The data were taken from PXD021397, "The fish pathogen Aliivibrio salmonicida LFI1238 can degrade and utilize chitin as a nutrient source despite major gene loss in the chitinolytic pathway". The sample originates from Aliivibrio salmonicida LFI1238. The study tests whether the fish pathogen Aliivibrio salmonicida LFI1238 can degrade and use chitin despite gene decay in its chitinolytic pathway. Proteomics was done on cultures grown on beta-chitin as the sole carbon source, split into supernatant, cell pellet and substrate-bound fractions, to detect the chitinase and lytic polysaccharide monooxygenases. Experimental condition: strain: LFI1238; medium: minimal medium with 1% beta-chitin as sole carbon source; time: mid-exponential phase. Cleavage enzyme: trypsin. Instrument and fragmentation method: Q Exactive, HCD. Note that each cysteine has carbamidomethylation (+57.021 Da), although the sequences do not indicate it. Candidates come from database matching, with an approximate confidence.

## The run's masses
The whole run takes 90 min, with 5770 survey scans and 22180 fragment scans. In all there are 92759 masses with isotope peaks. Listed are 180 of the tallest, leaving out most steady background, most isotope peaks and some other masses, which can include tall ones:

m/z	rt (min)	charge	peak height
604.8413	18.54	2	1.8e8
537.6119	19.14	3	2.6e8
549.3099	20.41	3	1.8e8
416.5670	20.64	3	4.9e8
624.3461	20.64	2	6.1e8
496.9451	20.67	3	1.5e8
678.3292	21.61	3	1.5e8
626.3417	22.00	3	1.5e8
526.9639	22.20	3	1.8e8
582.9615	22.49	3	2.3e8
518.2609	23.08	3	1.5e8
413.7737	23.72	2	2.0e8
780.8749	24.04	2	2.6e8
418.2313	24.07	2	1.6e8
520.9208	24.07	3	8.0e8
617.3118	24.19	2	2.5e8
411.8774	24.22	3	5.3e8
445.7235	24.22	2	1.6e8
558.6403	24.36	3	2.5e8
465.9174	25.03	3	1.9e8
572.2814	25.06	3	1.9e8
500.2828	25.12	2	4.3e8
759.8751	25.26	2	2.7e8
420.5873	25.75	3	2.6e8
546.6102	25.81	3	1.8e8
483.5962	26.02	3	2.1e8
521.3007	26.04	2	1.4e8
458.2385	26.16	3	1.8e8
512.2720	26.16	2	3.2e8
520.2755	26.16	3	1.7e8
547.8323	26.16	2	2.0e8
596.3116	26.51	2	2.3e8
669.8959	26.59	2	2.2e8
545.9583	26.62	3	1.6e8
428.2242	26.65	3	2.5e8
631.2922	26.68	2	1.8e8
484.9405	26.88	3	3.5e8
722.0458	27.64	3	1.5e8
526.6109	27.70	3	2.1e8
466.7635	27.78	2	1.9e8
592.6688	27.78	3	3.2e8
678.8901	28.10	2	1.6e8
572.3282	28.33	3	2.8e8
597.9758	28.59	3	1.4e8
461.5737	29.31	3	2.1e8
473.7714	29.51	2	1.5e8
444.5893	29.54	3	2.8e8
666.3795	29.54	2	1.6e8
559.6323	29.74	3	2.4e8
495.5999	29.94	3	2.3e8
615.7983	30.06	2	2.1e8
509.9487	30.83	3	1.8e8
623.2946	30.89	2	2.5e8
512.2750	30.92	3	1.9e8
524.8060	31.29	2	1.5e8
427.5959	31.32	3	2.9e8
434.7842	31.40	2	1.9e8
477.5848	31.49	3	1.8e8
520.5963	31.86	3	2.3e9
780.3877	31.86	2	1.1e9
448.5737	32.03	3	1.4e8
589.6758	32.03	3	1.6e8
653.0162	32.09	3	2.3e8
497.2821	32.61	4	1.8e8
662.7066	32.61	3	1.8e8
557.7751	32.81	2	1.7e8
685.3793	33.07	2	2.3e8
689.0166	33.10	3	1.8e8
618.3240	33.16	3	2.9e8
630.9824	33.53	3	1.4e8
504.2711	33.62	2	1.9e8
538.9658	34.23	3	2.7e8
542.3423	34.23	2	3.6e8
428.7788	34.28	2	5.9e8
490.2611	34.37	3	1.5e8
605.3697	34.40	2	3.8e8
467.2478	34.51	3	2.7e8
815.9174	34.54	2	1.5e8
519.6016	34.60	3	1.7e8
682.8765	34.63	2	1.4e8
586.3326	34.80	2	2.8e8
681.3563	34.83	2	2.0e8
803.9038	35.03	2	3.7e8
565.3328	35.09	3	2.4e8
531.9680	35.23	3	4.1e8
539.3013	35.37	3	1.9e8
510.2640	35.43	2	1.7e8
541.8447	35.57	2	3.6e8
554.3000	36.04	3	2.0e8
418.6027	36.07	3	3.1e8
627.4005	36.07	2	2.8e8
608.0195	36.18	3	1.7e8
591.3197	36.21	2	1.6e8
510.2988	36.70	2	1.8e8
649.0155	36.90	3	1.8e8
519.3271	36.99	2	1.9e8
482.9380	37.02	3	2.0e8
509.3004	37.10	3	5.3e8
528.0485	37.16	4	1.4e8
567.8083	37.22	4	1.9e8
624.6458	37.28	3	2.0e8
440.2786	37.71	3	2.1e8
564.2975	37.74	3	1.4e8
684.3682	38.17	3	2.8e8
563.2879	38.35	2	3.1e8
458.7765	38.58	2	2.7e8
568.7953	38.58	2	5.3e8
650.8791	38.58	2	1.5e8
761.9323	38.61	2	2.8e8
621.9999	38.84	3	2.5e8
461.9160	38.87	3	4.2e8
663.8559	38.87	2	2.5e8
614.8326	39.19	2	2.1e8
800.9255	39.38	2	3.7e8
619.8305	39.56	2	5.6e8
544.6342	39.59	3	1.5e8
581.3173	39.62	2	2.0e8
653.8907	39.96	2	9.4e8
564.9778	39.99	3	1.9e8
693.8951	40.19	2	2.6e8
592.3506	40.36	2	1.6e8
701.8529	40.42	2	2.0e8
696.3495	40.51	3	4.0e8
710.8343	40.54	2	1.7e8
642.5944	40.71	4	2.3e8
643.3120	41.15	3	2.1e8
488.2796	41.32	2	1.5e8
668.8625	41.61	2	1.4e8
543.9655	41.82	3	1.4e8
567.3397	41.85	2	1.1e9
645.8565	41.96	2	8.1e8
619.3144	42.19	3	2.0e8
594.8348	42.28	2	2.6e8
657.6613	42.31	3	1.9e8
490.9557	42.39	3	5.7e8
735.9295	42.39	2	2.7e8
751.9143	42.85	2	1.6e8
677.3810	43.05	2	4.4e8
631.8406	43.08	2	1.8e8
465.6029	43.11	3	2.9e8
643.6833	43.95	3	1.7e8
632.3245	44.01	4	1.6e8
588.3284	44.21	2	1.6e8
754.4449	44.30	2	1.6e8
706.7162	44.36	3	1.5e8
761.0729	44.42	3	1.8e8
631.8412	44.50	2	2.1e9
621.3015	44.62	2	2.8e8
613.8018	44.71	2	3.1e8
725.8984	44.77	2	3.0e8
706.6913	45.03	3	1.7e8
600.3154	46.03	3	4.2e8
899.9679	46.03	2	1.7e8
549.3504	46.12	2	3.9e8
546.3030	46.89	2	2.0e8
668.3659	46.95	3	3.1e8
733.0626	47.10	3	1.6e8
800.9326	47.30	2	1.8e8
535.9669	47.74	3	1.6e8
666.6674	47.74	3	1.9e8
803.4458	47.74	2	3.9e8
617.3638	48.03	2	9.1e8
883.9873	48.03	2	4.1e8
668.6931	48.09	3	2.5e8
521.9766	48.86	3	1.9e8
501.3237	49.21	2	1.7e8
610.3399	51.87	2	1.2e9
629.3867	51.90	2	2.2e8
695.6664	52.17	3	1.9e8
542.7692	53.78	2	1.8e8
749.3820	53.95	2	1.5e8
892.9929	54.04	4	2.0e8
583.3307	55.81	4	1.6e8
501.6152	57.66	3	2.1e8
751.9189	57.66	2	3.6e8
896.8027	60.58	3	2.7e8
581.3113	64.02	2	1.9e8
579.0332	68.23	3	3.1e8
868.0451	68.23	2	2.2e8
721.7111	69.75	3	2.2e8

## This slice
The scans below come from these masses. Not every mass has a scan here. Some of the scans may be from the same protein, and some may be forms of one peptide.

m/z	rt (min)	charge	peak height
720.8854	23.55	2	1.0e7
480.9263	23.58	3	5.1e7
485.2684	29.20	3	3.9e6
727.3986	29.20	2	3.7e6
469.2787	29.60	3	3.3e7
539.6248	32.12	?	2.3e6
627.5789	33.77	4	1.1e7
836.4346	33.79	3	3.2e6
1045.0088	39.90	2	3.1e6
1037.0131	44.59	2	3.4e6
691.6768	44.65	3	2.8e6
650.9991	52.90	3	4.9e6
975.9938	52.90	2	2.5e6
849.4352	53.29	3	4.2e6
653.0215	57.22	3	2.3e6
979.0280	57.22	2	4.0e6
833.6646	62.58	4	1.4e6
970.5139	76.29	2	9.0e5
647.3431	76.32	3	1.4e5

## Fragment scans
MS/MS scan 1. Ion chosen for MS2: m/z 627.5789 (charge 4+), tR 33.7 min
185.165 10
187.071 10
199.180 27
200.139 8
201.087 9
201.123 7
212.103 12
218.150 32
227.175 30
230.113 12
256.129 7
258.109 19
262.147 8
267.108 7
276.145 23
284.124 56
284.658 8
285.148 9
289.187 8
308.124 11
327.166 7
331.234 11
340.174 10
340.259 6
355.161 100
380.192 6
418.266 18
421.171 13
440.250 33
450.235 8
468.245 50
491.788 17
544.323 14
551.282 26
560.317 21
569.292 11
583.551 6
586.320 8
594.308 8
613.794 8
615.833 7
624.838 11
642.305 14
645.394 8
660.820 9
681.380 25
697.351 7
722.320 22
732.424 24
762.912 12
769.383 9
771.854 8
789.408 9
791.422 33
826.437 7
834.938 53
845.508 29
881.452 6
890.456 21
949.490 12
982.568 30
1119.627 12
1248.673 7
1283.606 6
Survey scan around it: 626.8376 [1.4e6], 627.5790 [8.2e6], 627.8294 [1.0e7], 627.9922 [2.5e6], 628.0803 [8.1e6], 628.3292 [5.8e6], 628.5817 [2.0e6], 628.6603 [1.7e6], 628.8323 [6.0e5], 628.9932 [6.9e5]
Interpreted peaks: 218.150 (y2) | 331.234 (y3) | 418.266 (y4) | 645.394 (y6) | 732.424 (y7) | 845.508 (y8) | 982.568 (y9) | 491.788 (y9++) | 1119.627 (y10) | 560.317 (y10++) | 1248.673 (y11) | 624.838 (y11++) | 681.380 (y12++) | 762.912 (y13++) | 791.422 (y14++) | 834.938 (y15++) | 949.490 (y17++) | 697.351 (b20+++) | 200.139 (y2-H2O) | 201.123 (y2-NH3) | 615.833 (y11-H2O++) | 890.456 (y16-NH3++) | 258.109 (internal GEA) | 284.124 (internal PGE) | 308.124 (internal SGY) | 355.161 (internal APGE) | 380.192 (internal IEH) | 468.245 (internal PGEAL) | 569.292 (internal PGEALT)
Sequence: AAPGEALTQSGYIEHHLSNLSLAK, 99%
Protein: ATP synthase subunit a (atpB, B6EHU3)
Probably mixed in: LLIVCGPCSIHDIDAAK, charge 3, m/z 627.99; its peaks: 227.175 (b2) | 289.187 (y3) | 340.259 (b3) | 769.383 (y7) | 1283.606 (y12)

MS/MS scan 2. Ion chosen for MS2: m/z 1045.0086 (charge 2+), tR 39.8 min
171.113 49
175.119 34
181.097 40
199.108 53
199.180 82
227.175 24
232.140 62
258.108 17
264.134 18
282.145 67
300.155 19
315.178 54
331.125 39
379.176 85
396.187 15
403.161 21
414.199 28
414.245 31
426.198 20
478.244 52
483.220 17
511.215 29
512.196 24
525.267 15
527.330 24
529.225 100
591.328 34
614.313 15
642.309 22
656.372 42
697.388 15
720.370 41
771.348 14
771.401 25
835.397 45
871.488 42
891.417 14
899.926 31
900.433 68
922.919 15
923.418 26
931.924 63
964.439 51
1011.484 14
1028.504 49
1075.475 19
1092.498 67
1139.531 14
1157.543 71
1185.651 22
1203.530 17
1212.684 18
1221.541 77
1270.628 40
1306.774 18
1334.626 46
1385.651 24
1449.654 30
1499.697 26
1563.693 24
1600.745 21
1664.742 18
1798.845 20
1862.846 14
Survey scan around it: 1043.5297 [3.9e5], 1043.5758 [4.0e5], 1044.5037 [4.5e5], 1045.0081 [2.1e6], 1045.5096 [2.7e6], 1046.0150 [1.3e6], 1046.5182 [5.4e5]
Interpreted peaks: 175.119 (y1) | 232.140 (y2) | 379.176 (y3) | 478.244 (y4) | 591.328 (y5) | 720.370 (y6) | 835.397 (y7) | 964.439 (y8) | 1092.498 (y9) | 1221.541 (y10) | 1334.626 (y11) | 1449.654 (y12) | 1563.693 (y13) | 1664.742 (y14) | 1862.846 (y16) | 931.924 (y16++) | 227.175 (b2) | 315.178 (y3-CH4SO) | 414.245 (y4-CH4SO) | 527.330 (y5-CH4SO) | 656.372 (y6-CH4SO) | 771.401 (y7-CH4SO) | 1028.504 (y9-CH4SO) | 1075.475 (y9-NH3) | 1157.543 (y10-CH4SO) | 1203.530 (y10-H2O) | 1270.628 (y11-CH4SO) | 1385.651 (y12-CH4SO) | 1499.697 (y13-CH4SO) | 1600.745 (y14-CH4SO) | 1798.845 (y16-CH4SO) | 899.926 (y16-CH4SO++) | 922.919 (y16-H2O++) | 923.418 (y16-NH3++) | 199.180 (a2) | 171.113 (internal PT-CO) | 181.097 (internal PT-H2O) | 199.108 (internal PT) | 258.108 (internal EQ) | 282.145 (internal PTT-H2O) | 300.155 (internal PTT) | 331.125 (internal TND) | 414.199 (internal PTTN) | 529.225 (internal PTTND) | 642.309 (internal PTTNDL)
Sequence: LIPTTNDLEQEDELVM(+15.99)GR, 99%
Protein: HIT family protein (VSAL_I1295, B6EK30)

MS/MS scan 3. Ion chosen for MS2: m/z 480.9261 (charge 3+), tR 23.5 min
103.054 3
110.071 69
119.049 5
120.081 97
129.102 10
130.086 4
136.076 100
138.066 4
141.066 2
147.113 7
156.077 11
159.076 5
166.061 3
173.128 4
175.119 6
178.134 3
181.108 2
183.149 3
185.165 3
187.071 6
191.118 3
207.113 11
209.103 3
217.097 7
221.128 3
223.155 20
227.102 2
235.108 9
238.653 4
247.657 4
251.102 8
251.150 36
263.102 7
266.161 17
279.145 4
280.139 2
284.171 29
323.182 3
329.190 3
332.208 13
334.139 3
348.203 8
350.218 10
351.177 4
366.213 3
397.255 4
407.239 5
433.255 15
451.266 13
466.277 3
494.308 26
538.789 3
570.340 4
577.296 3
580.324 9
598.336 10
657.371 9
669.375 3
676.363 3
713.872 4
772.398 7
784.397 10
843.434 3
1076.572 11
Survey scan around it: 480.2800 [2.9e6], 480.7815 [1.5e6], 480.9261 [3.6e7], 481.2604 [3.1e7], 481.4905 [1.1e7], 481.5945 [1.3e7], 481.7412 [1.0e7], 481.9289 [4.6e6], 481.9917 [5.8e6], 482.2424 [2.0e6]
Interpreted peaks: 147.113 (y1) | 284.171 (y2) | 397.255 (y3) | 494.308 (y4) | 247.657 (y4++) | 657.371 (y5) | 329.190 (y5++) | 772.398 (y6) | 843.434 (y7) | 251.150 (b2) | 350.218 (b3) | 451.266 (b4) | 598.336 (b5) | 669.375 (b6) | 784.397 (b7) | 129.102 (y1-H2O) | 130.086 (y1-NH3) | 266.161 (y2-H2O) | 332.208 (b3-H2O) | 433.255 (b4-H2O) | 580.324 (b5-H2O) | 223.155 (a2) | 570.340 (a5) | 159.076 (internal AD-CO) | 187.071 (internal AD) | 334.139 (internal FAD) | 348.203 (internal PIH) | 110.071 (immonium H) | 120.081 (immonium F) | 136.076 (immonium Y)
Sequence: HLVTFADYPIHK, 99%
Protein: Universal stress protein (uspA, B6EGR5)

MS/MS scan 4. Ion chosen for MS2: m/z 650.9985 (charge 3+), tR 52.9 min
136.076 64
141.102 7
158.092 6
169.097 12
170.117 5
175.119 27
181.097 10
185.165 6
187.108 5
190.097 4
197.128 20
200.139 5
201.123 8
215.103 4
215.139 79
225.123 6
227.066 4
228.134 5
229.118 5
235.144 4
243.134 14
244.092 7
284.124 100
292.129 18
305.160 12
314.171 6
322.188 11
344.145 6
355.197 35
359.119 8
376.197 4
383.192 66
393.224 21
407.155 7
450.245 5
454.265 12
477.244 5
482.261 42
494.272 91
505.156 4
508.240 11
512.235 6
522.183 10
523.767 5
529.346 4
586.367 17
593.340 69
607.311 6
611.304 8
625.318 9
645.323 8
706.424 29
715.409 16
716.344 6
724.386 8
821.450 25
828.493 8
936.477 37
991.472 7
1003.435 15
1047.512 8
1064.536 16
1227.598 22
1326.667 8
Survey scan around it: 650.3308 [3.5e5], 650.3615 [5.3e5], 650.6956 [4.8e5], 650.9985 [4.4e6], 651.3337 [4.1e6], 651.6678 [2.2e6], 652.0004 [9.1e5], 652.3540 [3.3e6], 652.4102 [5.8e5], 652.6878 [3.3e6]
Interpreted peaks: 175.119 (y1) | 322.188 (y2) | 393.224 (y3) | 494.272 (y4) | 593.340 (y5) | 706.424 (y6) | 821.450 (y7) | 936.477 (y8) | 1064.536 (y9) | 1227.598 (y10) | 1326.667 (y11) | 243.134 (b2) | 625.318 (b6) | 724.386 (b7) | 158.092 (y1-NH3) | 305.160 (y2-NH3) | 376.197 (y3-NH3) | 477.244 (y4-NH3) | 1047.512 (y9-NH3) | 523.767 (y9-H2O++) | 225.123 (b2-H2O) | 508.240 (b5-H2O) | 607.311 (b6-H2O) | 215.139 (a2) | 645.323 (precursor-NH3+++) | 141.102 (internal PA-CO) | 169.097 (internal PA) | 187.108 (internal DV-CO) | 201.123 (internal VT) | 215.103 (internal DV) | 229.118 (internal DL) | 244.092 (internal QD) | 284.124 (internal PAD) | 292.129 (internal YQ) | 314.171 (internal DVV) | 344.145 (internal DDL) | 359.119 (internal QDD) | 383.192 (internal PADV) | 407.155 (internal YQD) | 482.261 (internal PADVV) | 522.183 (internal YQDD) | 136.076 (immonium Y)
Sequence: EIPADVVYQDDLVTAFR, 99%
Protein: HIT family protein (VSAL_I1295, B6EK30)

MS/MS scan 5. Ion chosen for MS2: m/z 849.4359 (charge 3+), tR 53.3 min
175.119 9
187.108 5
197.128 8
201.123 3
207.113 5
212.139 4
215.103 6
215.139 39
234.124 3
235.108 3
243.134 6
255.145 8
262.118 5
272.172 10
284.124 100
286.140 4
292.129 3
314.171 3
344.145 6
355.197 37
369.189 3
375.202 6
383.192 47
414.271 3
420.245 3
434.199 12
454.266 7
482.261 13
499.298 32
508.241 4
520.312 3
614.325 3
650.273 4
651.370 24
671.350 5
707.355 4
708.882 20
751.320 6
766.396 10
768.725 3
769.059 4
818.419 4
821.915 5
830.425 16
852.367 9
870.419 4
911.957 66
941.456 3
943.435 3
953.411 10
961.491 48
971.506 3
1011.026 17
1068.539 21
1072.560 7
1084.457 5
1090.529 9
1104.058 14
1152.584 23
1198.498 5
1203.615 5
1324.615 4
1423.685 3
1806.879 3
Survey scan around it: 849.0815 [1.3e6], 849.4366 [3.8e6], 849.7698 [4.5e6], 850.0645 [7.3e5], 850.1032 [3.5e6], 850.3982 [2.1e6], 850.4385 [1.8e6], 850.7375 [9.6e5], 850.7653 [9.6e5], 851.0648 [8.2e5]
Interpreted peaks: 175.119 (y1) | 272.172 (y2) | 499.298 (y4) | 614.325 (y5) | 651.370 (y11++) | 708.882 (y12++) | 766.396 (y13++) | 830.425 (y14++) | 911.957 (y15++) | 961.491 (y16++) | 1011.026 (y17++) | 1068.539 (y18++) | 1104.058 (y19++) | 1152.584 (y20++) | 768.725 (y20+++) | 243.134 (b2) | 255.145 (y2-NH3) | 369.189 (y3-NH3) | 971.506 (y8-NH3) | 1072.560 (y9-NH3) | 821.915 (y14-NH3++) | 508.241 (b5-H2O) | 215.139 (a2) | 187.108 (internal DV-CO) | 201.123 (internal VT) | 215.103 (internal DV) | 284.124 (internal PAD) | 286.140 (internal ADV) | 292.129 (internal YQ) | 314.171 (internal DVV) | 344.145 (internal DDL) | 383.192 (internal PADV) | 482.261 (internal PADVV) | 769.059 (y20+++ 13C)
Sequence: EIPADVVYQDDLVTAFRDINPR, 99%
Protein: HIT family protein (VSAL_I1295, B6EK30)

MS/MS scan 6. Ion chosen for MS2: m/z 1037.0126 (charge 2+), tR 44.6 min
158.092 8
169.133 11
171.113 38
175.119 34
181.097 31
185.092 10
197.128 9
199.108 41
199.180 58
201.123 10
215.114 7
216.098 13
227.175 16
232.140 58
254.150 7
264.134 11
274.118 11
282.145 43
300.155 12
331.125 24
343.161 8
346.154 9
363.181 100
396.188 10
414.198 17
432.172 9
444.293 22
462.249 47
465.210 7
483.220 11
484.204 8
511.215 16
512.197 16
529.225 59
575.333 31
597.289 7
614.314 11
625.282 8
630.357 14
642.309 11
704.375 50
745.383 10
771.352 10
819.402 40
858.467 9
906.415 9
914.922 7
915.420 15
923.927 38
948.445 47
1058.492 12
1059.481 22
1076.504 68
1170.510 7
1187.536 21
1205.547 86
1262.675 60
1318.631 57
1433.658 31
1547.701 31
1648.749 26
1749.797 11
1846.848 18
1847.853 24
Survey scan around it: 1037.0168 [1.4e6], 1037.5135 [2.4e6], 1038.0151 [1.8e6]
Against scan 2, this peptide measures about 15.99 Da lighter. Shared peaks include scan 2's b2, y1 and y2. Moved by the same mass: that scan's y3 to 363.181, y4 to 462.249, y5 to 575.333, y6 to 704.375, y7 to 819.402.
Interpreted peaks: 175.119 (y1) | 232.140 (y2) | 363.181 (y3) | 462.249 (y4) | 575.333 (y5) | 704.375 (y6) | 819.402 (y7) | 948.445 (y8) | 1076.504 (y9) | 1205.547 (y10) | 1318.631 (y11) | 1433.658 (y12) | 1547.701 (y13) | 1648.749 (y14) | 1749.797 (y15) | 1846.848 (y16) | 923.927 (y16++) | 227.175 (b2) | 158.092 (y1-NH3) | 215.114 (y2-NH3) | 346.154 (y3-NH3) | 1058.492 (y9-H2O) | 1059.481 (y9-NH3) | 1187.536 (y10-H2O) | 914.922 (y16-H2O++) | 915.420 (y16-NH3++) | 199.180 (a2) | 171.113 (internal PT-CO) | 181.097 (internal PT-H2O) | 199.108 (internal PT) | 216.098 (internal TN) | 282.145 (internal PTT-H2O) | 300.155 (internal PTT) | 331.125 (internal TND) | 343.161 (internal NDL) | 414.198 (internal PTTN) | 432.172 (internal TTND) | 529.225 (internal PTTND) | 642.309 (internal PTTNDL) | 1847.853 (y16 13C)
Sequence: LIPTTNDLEQEDELVMGR, 99%
Protein: HIT family protein (VSAL_I1295, B6EK30)

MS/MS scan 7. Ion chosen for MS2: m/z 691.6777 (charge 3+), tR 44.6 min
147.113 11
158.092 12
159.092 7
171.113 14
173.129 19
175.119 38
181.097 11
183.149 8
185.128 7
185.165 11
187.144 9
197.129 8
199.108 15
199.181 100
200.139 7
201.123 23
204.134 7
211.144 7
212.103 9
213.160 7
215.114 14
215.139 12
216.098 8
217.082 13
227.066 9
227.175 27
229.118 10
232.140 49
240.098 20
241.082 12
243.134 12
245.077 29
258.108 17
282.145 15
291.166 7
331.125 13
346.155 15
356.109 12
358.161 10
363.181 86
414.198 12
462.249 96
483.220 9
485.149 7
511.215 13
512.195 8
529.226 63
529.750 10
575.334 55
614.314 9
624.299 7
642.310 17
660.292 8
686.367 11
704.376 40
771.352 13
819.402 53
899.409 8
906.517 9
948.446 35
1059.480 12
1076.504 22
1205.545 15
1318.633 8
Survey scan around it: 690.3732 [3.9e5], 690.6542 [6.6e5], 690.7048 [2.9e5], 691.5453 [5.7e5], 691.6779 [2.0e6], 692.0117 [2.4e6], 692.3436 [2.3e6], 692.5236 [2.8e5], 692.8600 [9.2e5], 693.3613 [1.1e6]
The same neutral mass as scan 6, in a different charge state and at about the same time. Shared peaks include that scan's y4, y5, y6, y7, y8, y9, y10 and y11.
Interpreted peaks: 175.119 (y1) | 232.140 (y2) | 363.181 (y3) | 462.249 (y4) | 575.334 (y5) | 704.376 (y6) | 819.402 (y7) | 948.446 (y8) | 1076.504 (y9) | 1205.545 (y10) | 1318.633 (y11) | 227.175 (b2) | 158.092 (y1-NH3) | 215.114 (y2-NH3) | 346.155 (y3-NH3) | 686.367 (y6-H2O) | 1059.480 (y9-NH3) | 529.750 (y9-H2O++) | 199.181 (a2) | 171.113 (internal PT-CO) | 181.097 (internal PT-H2O) | 183.149 (internal IP-CO) | 185.165 (internal LV-CO) | 199.108 (internal PT) | 201.123 (internal DL-CO) | 211.144 (internal IP) | 213.160 (internal LV) | 215.139 (internal LE-CO) | 216.098 (internal TN) | 217.082 (internal ED-CO) | 227.066 (internal ED-H2O) | 229.118 (internal DL) | 240.098 (internal EQ-H2O) | 243.134 (internal LE) | 245.077 (internal ED) | 258.108 (internal EQ) | 331.125 (internal TND) | 358.161 (internal DLE) | 414.198 (internal PTTN) | 529.226 (internal PTTND) | 642.310 (internal PTTNDL)
Sequence: LIPTTNDLEQEDELVMGR, 99%
Protein: HIT family protein (VSAL_I1295, B6EK30)

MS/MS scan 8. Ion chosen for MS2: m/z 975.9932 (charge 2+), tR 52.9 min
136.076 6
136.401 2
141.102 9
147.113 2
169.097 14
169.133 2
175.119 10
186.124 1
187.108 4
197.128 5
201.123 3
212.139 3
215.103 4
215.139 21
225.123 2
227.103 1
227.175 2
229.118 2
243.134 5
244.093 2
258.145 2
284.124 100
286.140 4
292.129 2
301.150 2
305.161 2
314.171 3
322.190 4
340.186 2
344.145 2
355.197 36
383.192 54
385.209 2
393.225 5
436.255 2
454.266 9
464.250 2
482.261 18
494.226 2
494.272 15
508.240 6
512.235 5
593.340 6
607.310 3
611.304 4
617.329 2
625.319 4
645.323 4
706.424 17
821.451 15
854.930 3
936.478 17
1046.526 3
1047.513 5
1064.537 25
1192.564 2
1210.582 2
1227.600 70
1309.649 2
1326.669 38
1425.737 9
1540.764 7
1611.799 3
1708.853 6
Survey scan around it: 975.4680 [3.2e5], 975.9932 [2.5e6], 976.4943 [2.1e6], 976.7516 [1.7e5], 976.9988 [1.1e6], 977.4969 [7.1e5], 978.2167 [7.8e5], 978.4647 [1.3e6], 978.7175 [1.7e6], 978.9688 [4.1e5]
The same neutral mass as scan 4, at another charge and at about the same time. The peaks in common include that scan's y4, y5, y6, y7, y8, y9, y10 and y11.
Interpreted peaks: 175.119 (y1) | 322.190 (y2) | 393.225 (y3) | 494.272 (y4) | 593.340 (y5) | 706.424 (y6) | 821.451 (y7) | 936.478 (y8) | 1064.537 (y9) | 1227.600 (y10) | 1326.669 (y11) | 1425.737 (y12) | 1540.764 (y13) | 1611.799 (y14) | 1708.853 (y15) | 854.930 (y15++) | 243.134 (b2) | 340.186 (b3) | 625.319 (b6) | 305.161 (y2-NH3) | 1046.526 (y9-H2O) | 1047.513 (y9-NH3) | 1210.582 (y10-NH3) | 1309.649 (y11-NH3) | 225.123 (b2-H2O) | 508.240 (b5-H2O) | 607.310 (b6-H2O) | 215.139 (a2) | 141.102 (internal PA-CO) | 169.097 (internal PA) | 187.108 (internal DV-CO) | 201.123 (internal VT) | 215.103 (internal DV) | 229.118 (internal DL) | 244.093 (internal QD) | 284.124 (internal PAD) | 286.140 (internal ADV) | 292.129 (internal YQ) | 314.171 (internal DVV) | 344.145 (internal DDL) | 383.192 (internal PADV) | 385.209 (internal ADVV) | 482.261 (internal PADVV) | 645.323 (internal PADVVY) | 136.076 (immonium Y)
Sequence: EIPADVVYQDDLVTAFR, 99%
Protein: HIT family protein (VSAL_I1295, B6EK30)

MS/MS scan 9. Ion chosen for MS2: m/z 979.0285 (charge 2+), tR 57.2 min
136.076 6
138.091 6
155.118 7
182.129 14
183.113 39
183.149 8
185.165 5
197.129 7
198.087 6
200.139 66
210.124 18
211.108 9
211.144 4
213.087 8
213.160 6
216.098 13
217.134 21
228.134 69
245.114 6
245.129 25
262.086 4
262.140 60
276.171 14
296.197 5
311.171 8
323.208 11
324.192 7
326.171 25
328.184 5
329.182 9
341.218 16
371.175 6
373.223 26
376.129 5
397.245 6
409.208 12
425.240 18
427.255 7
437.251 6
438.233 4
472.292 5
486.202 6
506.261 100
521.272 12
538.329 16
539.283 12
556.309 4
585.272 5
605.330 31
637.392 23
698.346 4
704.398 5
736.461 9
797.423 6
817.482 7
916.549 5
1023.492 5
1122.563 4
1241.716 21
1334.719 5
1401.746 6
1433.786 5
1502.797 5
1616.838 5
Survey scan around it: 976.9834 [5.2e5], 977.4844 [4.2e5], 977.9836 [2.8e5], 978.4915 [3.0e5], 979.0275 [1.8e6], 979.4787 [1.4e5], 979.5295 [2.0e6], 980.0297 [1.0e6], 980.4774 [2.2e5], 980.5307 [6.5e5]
Interpreted peaks: 262.140 (y2) | 409.208 (y3) | 506.261 (y4) | 605.330 (y5) | 704.398 (y6) | 817.482 (y7) | 916.549 (y8) | 1241.716 (y11) | 1401.746 (y12) | 1502.797 (y13) | 1616.838 (y14) | 228.134 (b2) | 341.218 (b3) | 556.309 (b5) | 245.114 (y2-NH3) | 210.124 (b2-H2O) | 211.108 (b2-NH3) | 323.208 (b3-H2O) | 324.192 (b3-NH3) | 437.251 (b4-H2O) | 438.233 (b4-NH3) | 539.283 (b5-NH3) | 1023.492 (b9-H2O) | 1122.563 (b10-H2O) | 1334.719 (b12-H2O) | 1433.786 (b13-H2O) | 200.139 (a2) | 183.149 (internal PI-CO) | 185.165 (internal VI-CO) | 197.129 (internal VP) | 198.087 (internal NT-H2O) | 211.144 (internal PI) | 213.160 (internal VI) | 216.098 (internal NT) | 217.134 (internal PF-CO) | 245.129 (internal PF) | 262.086 (internal TC) | 276.171 (internal FK) | 296.197 (internal VVP) | 311.171 (internal INT-H2O) | 326.171 (internal PID) | 329.182 (internal INT) | 371.175 (internal CPI) | 373.223 (internal PFK) | 376.129 (internal NTC) | 425.240 (internal PIDV) | 427.255 (internal DVLV) | 472.292 (internal VPFK) | 486.202 (internal CPID) | 637.392 (internal PIDVLV)
Sequence: QVINTCPIDVLVVPFKD, 99%
Protein: Universal stress protein (uspA, B6EGR5)

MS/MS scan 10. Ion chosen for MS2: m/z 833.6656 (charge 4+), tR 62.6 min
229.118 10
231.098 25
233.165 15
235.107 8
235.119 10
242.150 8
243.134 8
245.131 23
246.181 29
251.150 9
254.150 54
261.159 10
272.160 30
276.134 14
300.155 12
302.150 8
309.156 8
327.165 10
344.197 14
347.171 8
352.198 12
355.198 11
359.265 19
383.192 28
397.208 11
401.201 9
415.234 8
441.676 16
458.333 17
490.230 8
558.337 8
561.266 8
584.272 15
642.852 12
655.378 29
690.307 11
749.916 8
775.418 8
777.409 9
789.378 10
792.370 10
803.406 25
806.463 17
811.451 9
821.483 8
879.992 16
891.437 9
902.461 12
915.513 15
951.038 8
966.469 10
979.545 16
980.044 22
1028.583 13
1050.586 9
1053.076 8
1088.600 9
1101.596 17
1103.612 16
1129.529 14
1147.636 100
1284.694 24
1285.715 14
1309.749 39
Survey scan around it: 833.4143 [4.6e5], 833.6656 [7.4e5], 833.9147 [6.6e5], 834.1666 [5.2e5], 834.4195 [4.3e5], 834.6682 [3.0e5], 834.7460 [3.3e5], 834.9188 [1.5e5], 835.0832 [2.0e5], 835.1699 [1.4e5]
Interpreted peaks: none
Sequence: unassigned

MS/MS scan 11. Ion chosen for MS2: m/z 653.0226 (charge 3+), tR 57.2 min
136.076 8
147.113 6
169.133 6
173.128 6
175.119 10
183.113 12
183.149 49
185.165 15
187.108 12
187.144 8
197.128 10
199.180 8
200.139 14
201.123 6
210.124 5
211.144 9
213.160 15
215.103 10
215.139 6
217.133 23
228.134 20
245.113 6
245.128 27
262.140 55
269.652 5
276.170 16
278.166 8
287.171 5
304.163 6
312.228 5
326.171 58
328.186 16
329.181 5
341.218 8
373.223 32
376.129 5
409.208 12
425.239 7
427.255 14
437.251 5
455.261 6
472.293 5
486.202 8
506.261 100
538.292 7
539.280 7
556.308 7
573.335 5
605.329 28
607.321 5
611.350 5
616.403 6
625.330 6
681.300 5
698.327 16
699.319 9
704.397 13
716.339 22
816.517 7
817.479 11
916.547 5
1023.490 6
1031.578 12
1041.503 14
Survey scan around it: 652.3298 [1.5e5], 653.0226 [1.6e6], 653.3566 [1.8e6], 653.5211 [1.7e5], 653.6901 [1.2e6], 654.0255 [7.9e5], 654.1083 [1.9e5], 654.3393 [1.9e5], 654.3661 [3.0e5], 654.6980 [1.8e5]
Same neutral mass as scan 9, in a different charge state and at about the same time. The peaks in common include that scan's b5, y2, y3, y4, y5, y6, y7 and y8.
Interpreted peaks: 262.140 (y2) | 409.208 (y3) | 506.261 (y4) | 605.329 (y5) | 704.397 (y6) | 817.479 (y7) | 916.547 (y8) | 1031.578 (y9) | 228.134 (b2) | 341.218 (b3) | 455.261 (b4) | 556.308 (b5) | 716.339 (b6) | 1041.503 (b9) | 245.113 (y2-NH3) | 210.124 (b2-H2O) | 437.251 (b4-H2O) | 539.280 (b5-NH3) | 698.327 (b6-H2O) | 699.319 (b6-NH3) | 1023.490 (b9-H2O) | 200.139 (a2) | 169.133 (internal VP-CO) | 183.149 (internal PI-CO) | 185.165 (internal VI-CO) | 187.108 (internal DV-CO) | 197.128 (internal VP) | 211.144 (internal PI) | 213.160 (internal VI) | 215.103 (internal DV) | 217.133 (internal PF-CO) | 245.128 (internal PF) | 276.170 (internal FK) | 312.228 (internal VLV) | 326.171 (internal PID) | 328.186 (internal IDV) | 329.181 (internal INT) | 373.223 (internal PFK) | 376.129 (internal NTC) | 425.239 (internal PIDV) | 427.255 (internal DVLV) | 472.293 (internal VPFK) | 486.202 (internal CPID)
Sequence: QVINTCPIDVLVVPFKD, 99%
Protein: Universal stress protein (uspA, B6EGR5)

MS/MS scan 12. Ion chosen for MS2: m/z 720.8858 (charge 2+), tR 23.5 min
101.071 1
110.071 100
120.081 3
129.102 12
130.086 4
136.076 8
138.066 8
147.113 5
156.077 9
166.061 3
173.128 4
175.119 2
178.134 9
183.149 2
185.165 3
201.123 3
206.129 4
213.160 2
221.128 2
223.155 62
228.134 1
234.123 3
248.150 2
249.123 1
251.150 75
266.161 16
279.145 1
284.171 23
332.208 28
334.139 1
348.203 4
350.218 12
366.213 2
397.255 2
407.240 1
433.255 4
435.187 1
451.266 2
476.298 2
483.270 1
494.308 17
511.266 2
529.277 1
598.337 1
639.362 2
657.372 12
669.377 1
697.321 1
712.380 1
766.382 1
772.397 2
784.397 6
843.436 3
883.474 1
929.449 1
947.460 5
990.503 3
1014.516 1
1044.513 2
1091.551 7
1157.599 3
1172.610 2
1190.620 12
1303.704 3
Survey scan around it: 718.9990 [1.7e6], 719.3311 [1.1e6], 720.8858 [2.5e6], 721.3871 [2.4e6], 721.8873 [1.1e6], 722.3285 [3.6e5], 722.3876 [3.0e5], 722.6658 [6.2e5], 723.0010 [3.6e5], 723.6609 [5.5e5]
The same neutral mass as scan 3, at another charge and at about the same time. Shared peaks include scan 3's b7, y1, y2, y3, y4, y5, y6 and y7.
Interpreted peaks: 147.113 (y1) | 284.171 (y2) | 397.255 (y3) | 494.308 (y4) | 657.372 (y5) | 772.397 (y6) | 843.436 (y7) | 990.503 (y8) | 1091.551 (y9) | 1190.620 (y10) | 1303.704 (y11) | 251.150 (b2) | 350.218 (b3) | 451.266 (b4) | 598.337 (b5) | 669.377 (b6) | 784.397 (b7) | 947.460 (b8) | 1044.513 (b9) | 1157.599 (b10) | 129.102 (y1-H2O) | 130.086 (y1-NH3) | 266.161 (y2-H2O) | 476.298 (y4-H2O) | 1172.610 (y10-H2O) | 332.208 (b3-H2O) | 433.255 (b4-H2O) | 766.382 (b7-H2O) | 929.449 (b8-H2O) | 223.155 (a2) | 173.128 (internal VT-CO) | 185.165 (internal LV-CO) | 201.123 (internal VT) | 213.160 (internal LV) | 221.128 (internal TF-CO) | 249.123 (internal TF) | 334.139 (internal FAD) | 348.203 (internal PIH) | 435.187 (internal TFAD) | 511.266 (internal YPIH) | 110.071 (immonium H) | 120.081 (immonium F) | 136.076 (immonium Y)
Sequence: HLVTFADYPIHK, 99%
Protein: Universal stress protein (uspA, B6EGR5)

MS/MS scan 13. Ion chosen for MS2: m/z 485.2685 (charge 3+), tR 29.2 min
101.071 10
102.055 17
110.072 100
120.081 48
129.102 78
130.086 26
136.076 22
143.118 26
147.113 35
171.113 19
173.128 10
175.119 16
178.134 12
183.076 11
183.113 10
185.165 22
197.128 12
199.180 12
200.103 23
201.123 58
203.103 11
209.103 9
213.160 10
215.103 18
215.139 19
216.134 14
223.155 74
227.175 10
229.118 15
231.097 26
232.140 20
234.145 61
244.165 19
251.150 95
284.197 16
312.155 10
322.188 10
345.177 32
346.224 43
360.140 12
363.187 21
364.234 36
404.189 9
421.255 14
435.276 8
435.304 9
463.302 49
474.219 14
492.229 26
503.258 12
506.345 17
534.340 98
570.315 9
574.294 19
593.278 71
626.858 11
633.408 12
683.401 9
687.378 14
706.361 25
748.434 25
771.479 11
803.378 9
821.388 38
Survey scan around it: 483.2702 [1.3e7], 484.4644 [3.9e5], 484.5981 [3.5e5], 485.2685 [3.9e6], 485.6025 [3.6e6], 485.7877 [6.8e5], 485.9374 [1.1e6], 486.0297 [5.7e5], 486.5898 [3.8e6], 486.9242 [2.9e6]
Interpreted peaks: 147.113 (y1) | 234.145 (y2) | 363.187 (y3) | 492.229 (y4) | 593.278 (y5) | 706.361 (y6) | 821.388 (y7) | 251.150 (b2) | 364.234 (b3) | 463.302 (b4) | 534.340 (b5) | 633.408 (b6) | 748.434 (b7) | 129.102 (y1-H2O) | 130.086 (y1-NH3) | 216.134 (y2-H2O) | 345.177 (y3-H2O) | 474.219 (y4-H2O) | 803.378 (y7-H2O) | 346.224 (b3-H2O) | 223.155 (a2) | 435.304 (a4) | 506.345 (a5) | 143.118 (internal VA-CO) | 171.113 (internal VA) | 197.128 (internal LT-H2O) | 199.180 (internal IL-CO) | 201.123 (internal DL-CO) | 203.103 (internal TE-CO) | 215.103 (internal VD) | 215.139 (internal LT) | 227.175 (internal IL) | 229.118 (internal DL) | 231.097 (internal TE) | 360.140 (internal TEE) | 102.055 (immonium E) | 110.072 (immonium H)
Sequence: HILVAVDLTEESK, 99%
Protein: Universal stress protein (uspA, B6EGR5)
Probably mixed in: LVAIANDVR, charge 2, m/z 485.79; its peaks: 175.119 (y1) | 213.160 (b2) | 284.197 (b3) | 503.258 (y4) | 574.294 (y5) | 687.378 (y6)

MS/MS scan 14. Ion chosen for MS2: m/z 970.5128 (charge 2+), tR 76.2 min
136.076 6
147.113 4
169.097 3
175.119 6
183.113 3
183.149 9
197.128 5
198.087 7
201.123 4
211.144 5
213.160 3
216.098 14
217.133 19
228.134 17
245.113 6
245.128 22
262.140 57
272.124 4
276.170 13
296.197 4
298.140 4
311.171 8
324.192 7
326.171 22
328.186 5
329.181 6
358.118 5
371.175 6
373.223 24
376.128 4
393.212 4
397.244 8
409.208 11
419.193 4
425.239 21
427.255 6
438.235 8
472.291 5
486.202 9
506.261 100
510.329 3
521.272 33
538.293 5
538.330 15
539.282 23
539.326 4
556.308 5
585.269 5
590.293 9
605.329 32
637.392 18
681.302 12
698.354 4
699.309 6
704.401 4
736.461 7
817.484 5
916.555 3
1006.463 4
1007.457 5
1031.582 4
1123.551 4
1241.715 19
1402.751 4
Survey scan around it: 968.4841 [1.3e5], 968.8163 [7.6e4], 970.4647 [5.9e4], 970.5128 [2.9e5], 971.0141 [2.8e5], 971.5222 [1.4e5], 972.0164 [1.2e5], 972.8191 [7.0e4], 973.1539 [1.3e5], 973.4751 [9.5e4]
Against scan 9, the neutral mass is about 17.03 Da lighter. Recurring here: scan 9's y2, y3, y4, y5, y6, y7, y8 and y11. Moved by the same mass: scan 9's b3 to 324.192, b5 to 539.282.
Interpreted peaks: 262.140 (y2) | 409.208 (y3) | 506.261 (y4) | 605.329 (y5) | 704.401 (y6) | 817.484 (y7) | 916.555 (y8) | 1031.582 (y9) | 1241.715 (y11) | 324.192 (b3) | 438.235 (b4) | 539.282 (b5) | 699.309 (b6) | 1123.551 (b10) | 245.113 (y2-NH3) | 521.272 (b5-H2O) | 681.302 (b6-H2O) | 1006.463 (b9-H2O) | 1007.457 (b9-NH3) | 183.113 (a2) | 296.197 (a3) | 183.149 (internal PI-CO) | 197.128 (internal VP) | 198.087 (internal NT-H2O) | 211.144 (internal PI) | 213.160 (internal VI) | 216.098 (internal NT) | 217.133 (internal PF-CO) | 228.134 (internal IN) | 245.128 (internal PF) | 276.170 (internal FK) | 311.171 (internal INT-H2O) | 326.171 (internal PID) | 328.186 (internal IDV) | 329.181 (internal INT) | 358.118 (internal NTC-H2O) | 371.175 (internal CPI) | 373.223 (internal PFK) | 376.128 (internal NTC) | 425.239 (internal PIDV) | 427.255 (internal DVLV) | 472.291 (internal VPFK) | 486.202 (internal CPID) | 637.392 (internal PIDVLV)
Sequence: (-17.03)-QVINTCPIDVLVVPFKD, 99%
Protein: Universal stress protein (uspA, B6EGR5)

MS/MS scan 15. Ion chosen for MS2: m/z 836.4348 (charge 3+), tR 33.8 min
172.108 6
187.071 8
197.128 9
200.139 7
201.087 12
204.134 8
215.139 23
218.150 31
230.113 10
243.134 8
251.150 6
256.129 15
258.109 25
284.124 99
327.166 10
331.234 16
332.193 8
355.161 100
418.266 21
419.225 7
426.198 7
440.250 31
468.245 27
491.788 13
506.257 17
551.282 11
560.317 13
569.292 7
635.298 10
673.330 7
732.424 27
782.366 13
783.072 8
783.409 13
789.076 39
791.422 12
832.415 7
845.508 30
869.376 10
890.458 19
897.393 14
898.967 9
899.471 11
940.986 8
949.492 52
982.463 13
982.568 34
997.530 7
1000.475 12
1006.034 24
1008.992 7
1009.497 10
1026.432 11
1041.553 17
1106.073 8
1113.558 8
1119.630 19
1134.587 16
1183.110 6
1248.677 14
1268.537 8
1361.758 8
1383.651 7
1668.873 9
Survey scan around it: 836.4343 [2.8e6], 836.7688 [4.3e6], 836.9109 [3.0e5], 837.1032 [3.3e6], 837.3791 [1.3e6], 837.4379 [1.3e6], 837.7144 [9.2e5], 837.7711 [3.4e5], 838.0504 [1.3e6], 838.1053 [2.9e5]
Same neutral mass as scan 1, in a different charge state and at about the same time. Shared peaks include scan 1's y8, y9, y9++, y10, y10++, y11, y14++ and y17++.
Interpreted peaks: 218.150 (y2) | 331.234 (y3) | 418.266 (y4) | 732.424 (y7) | 845.508 (y8) | 982.568 (y9) | 491.788 (y9++) | 1119.630 (y10) | 560.317 (y10++) | 1248.677 (y11) | 1361.758 (y12) | 791.422 (y14++) | 1668.873 (y15) | 898.967 (y16++) | 949.492 (y17++) | 1006.034 (y18++) | 1041.553 (y19++) | 1106.073 (y20++) | 1134.587 (y21++) | 1183.110 (y22++) | 789.076 (y22+++) | 426.198 (b5) | 200.139 (y2-H2O) | 890.458 (y16-NH3++) | 940.986 (y17-NH3++) | 997.530 (y18-NH3++) | 258.109 (internal GEA) | 284.124 (internal PGE) | 355.161 (internal APGE) | 468.245 (internal PGEAL) | 569.292 (internal PGEALT) | 899.471 (y16++ 13C)
Sequence: AAPGEALTQSGYIEHHLSNLSLAK, 99%
Protein: ATP synthase subunit a (atpB, B6EHU3)

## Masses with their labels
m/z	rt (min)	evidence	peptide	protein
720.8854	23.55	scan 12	HLVTFADYPIHK	uspA
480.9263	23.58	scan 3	HLVTFADYPIHK	uspA
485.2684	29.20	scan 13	HILVAVDLTEESK	uspA
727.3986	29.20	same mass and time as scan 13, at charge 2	HILVAVDLTEESK	uspA
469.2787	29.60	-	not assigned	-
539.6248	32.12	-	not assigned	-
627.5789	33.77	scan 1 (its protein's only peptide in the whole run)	AAPGEALTQSGYIEHHLSNLSLAK	atpB (rests on one peptide)
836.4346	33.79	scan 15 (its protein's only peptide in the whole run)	AAPGEALTQSGYIEHHLSNLSLAK	atpB (rests on one peptide)
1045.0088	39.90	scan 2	LIPTTNDLEQEDELVM(+15.99)GR	HIT family protein (B6EK30)
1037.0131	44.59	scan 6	LIPTTNDLEQEDELVMGR	HIT family protein (B6EK30)
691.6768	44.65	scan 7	LIPTTNDLEQEDELVMGR	HIT family protein (B6EK30)
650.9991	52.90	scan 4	EIPADVVYQDDLVTAFR	HIT family protein (B6EK30)
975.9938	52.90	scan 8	EIPADVVYQDDLVTAFR	HIT family protein (B6EK30)
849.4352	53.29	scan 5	EIPADVVYQDDLVTAFRDINPR	HIT family protein (B6EK30)
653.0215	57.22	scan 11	QVINTCPIDVLVVPFKD	uspA
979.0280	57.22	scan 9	QVINTCPIDVLVVPFKD	uspA
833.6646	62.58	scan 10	not assigned	-
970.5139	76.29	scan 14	(-17.03)-QVINTCPIDVLVVPFKD	uspA
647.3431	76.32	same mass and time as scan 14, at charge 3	(-17.03)-QVINTCPIDVLVVPFKD	uspA

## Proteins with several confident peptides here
- Scans 2, 4, 5, 6, 7 and 8: 3 peptides of HIT family protein (VSAL_I1295, B6EK30). These scans cover residues 14-35 and 47-64 of its 116 residues.
- Scans 3, 9, 11, 12, 13 and 14: 3 peptides of Universal stress protein (uspA, B6EGR5). These scans cover residues 5-17, 72-83 and 125-141 of its 141 residues.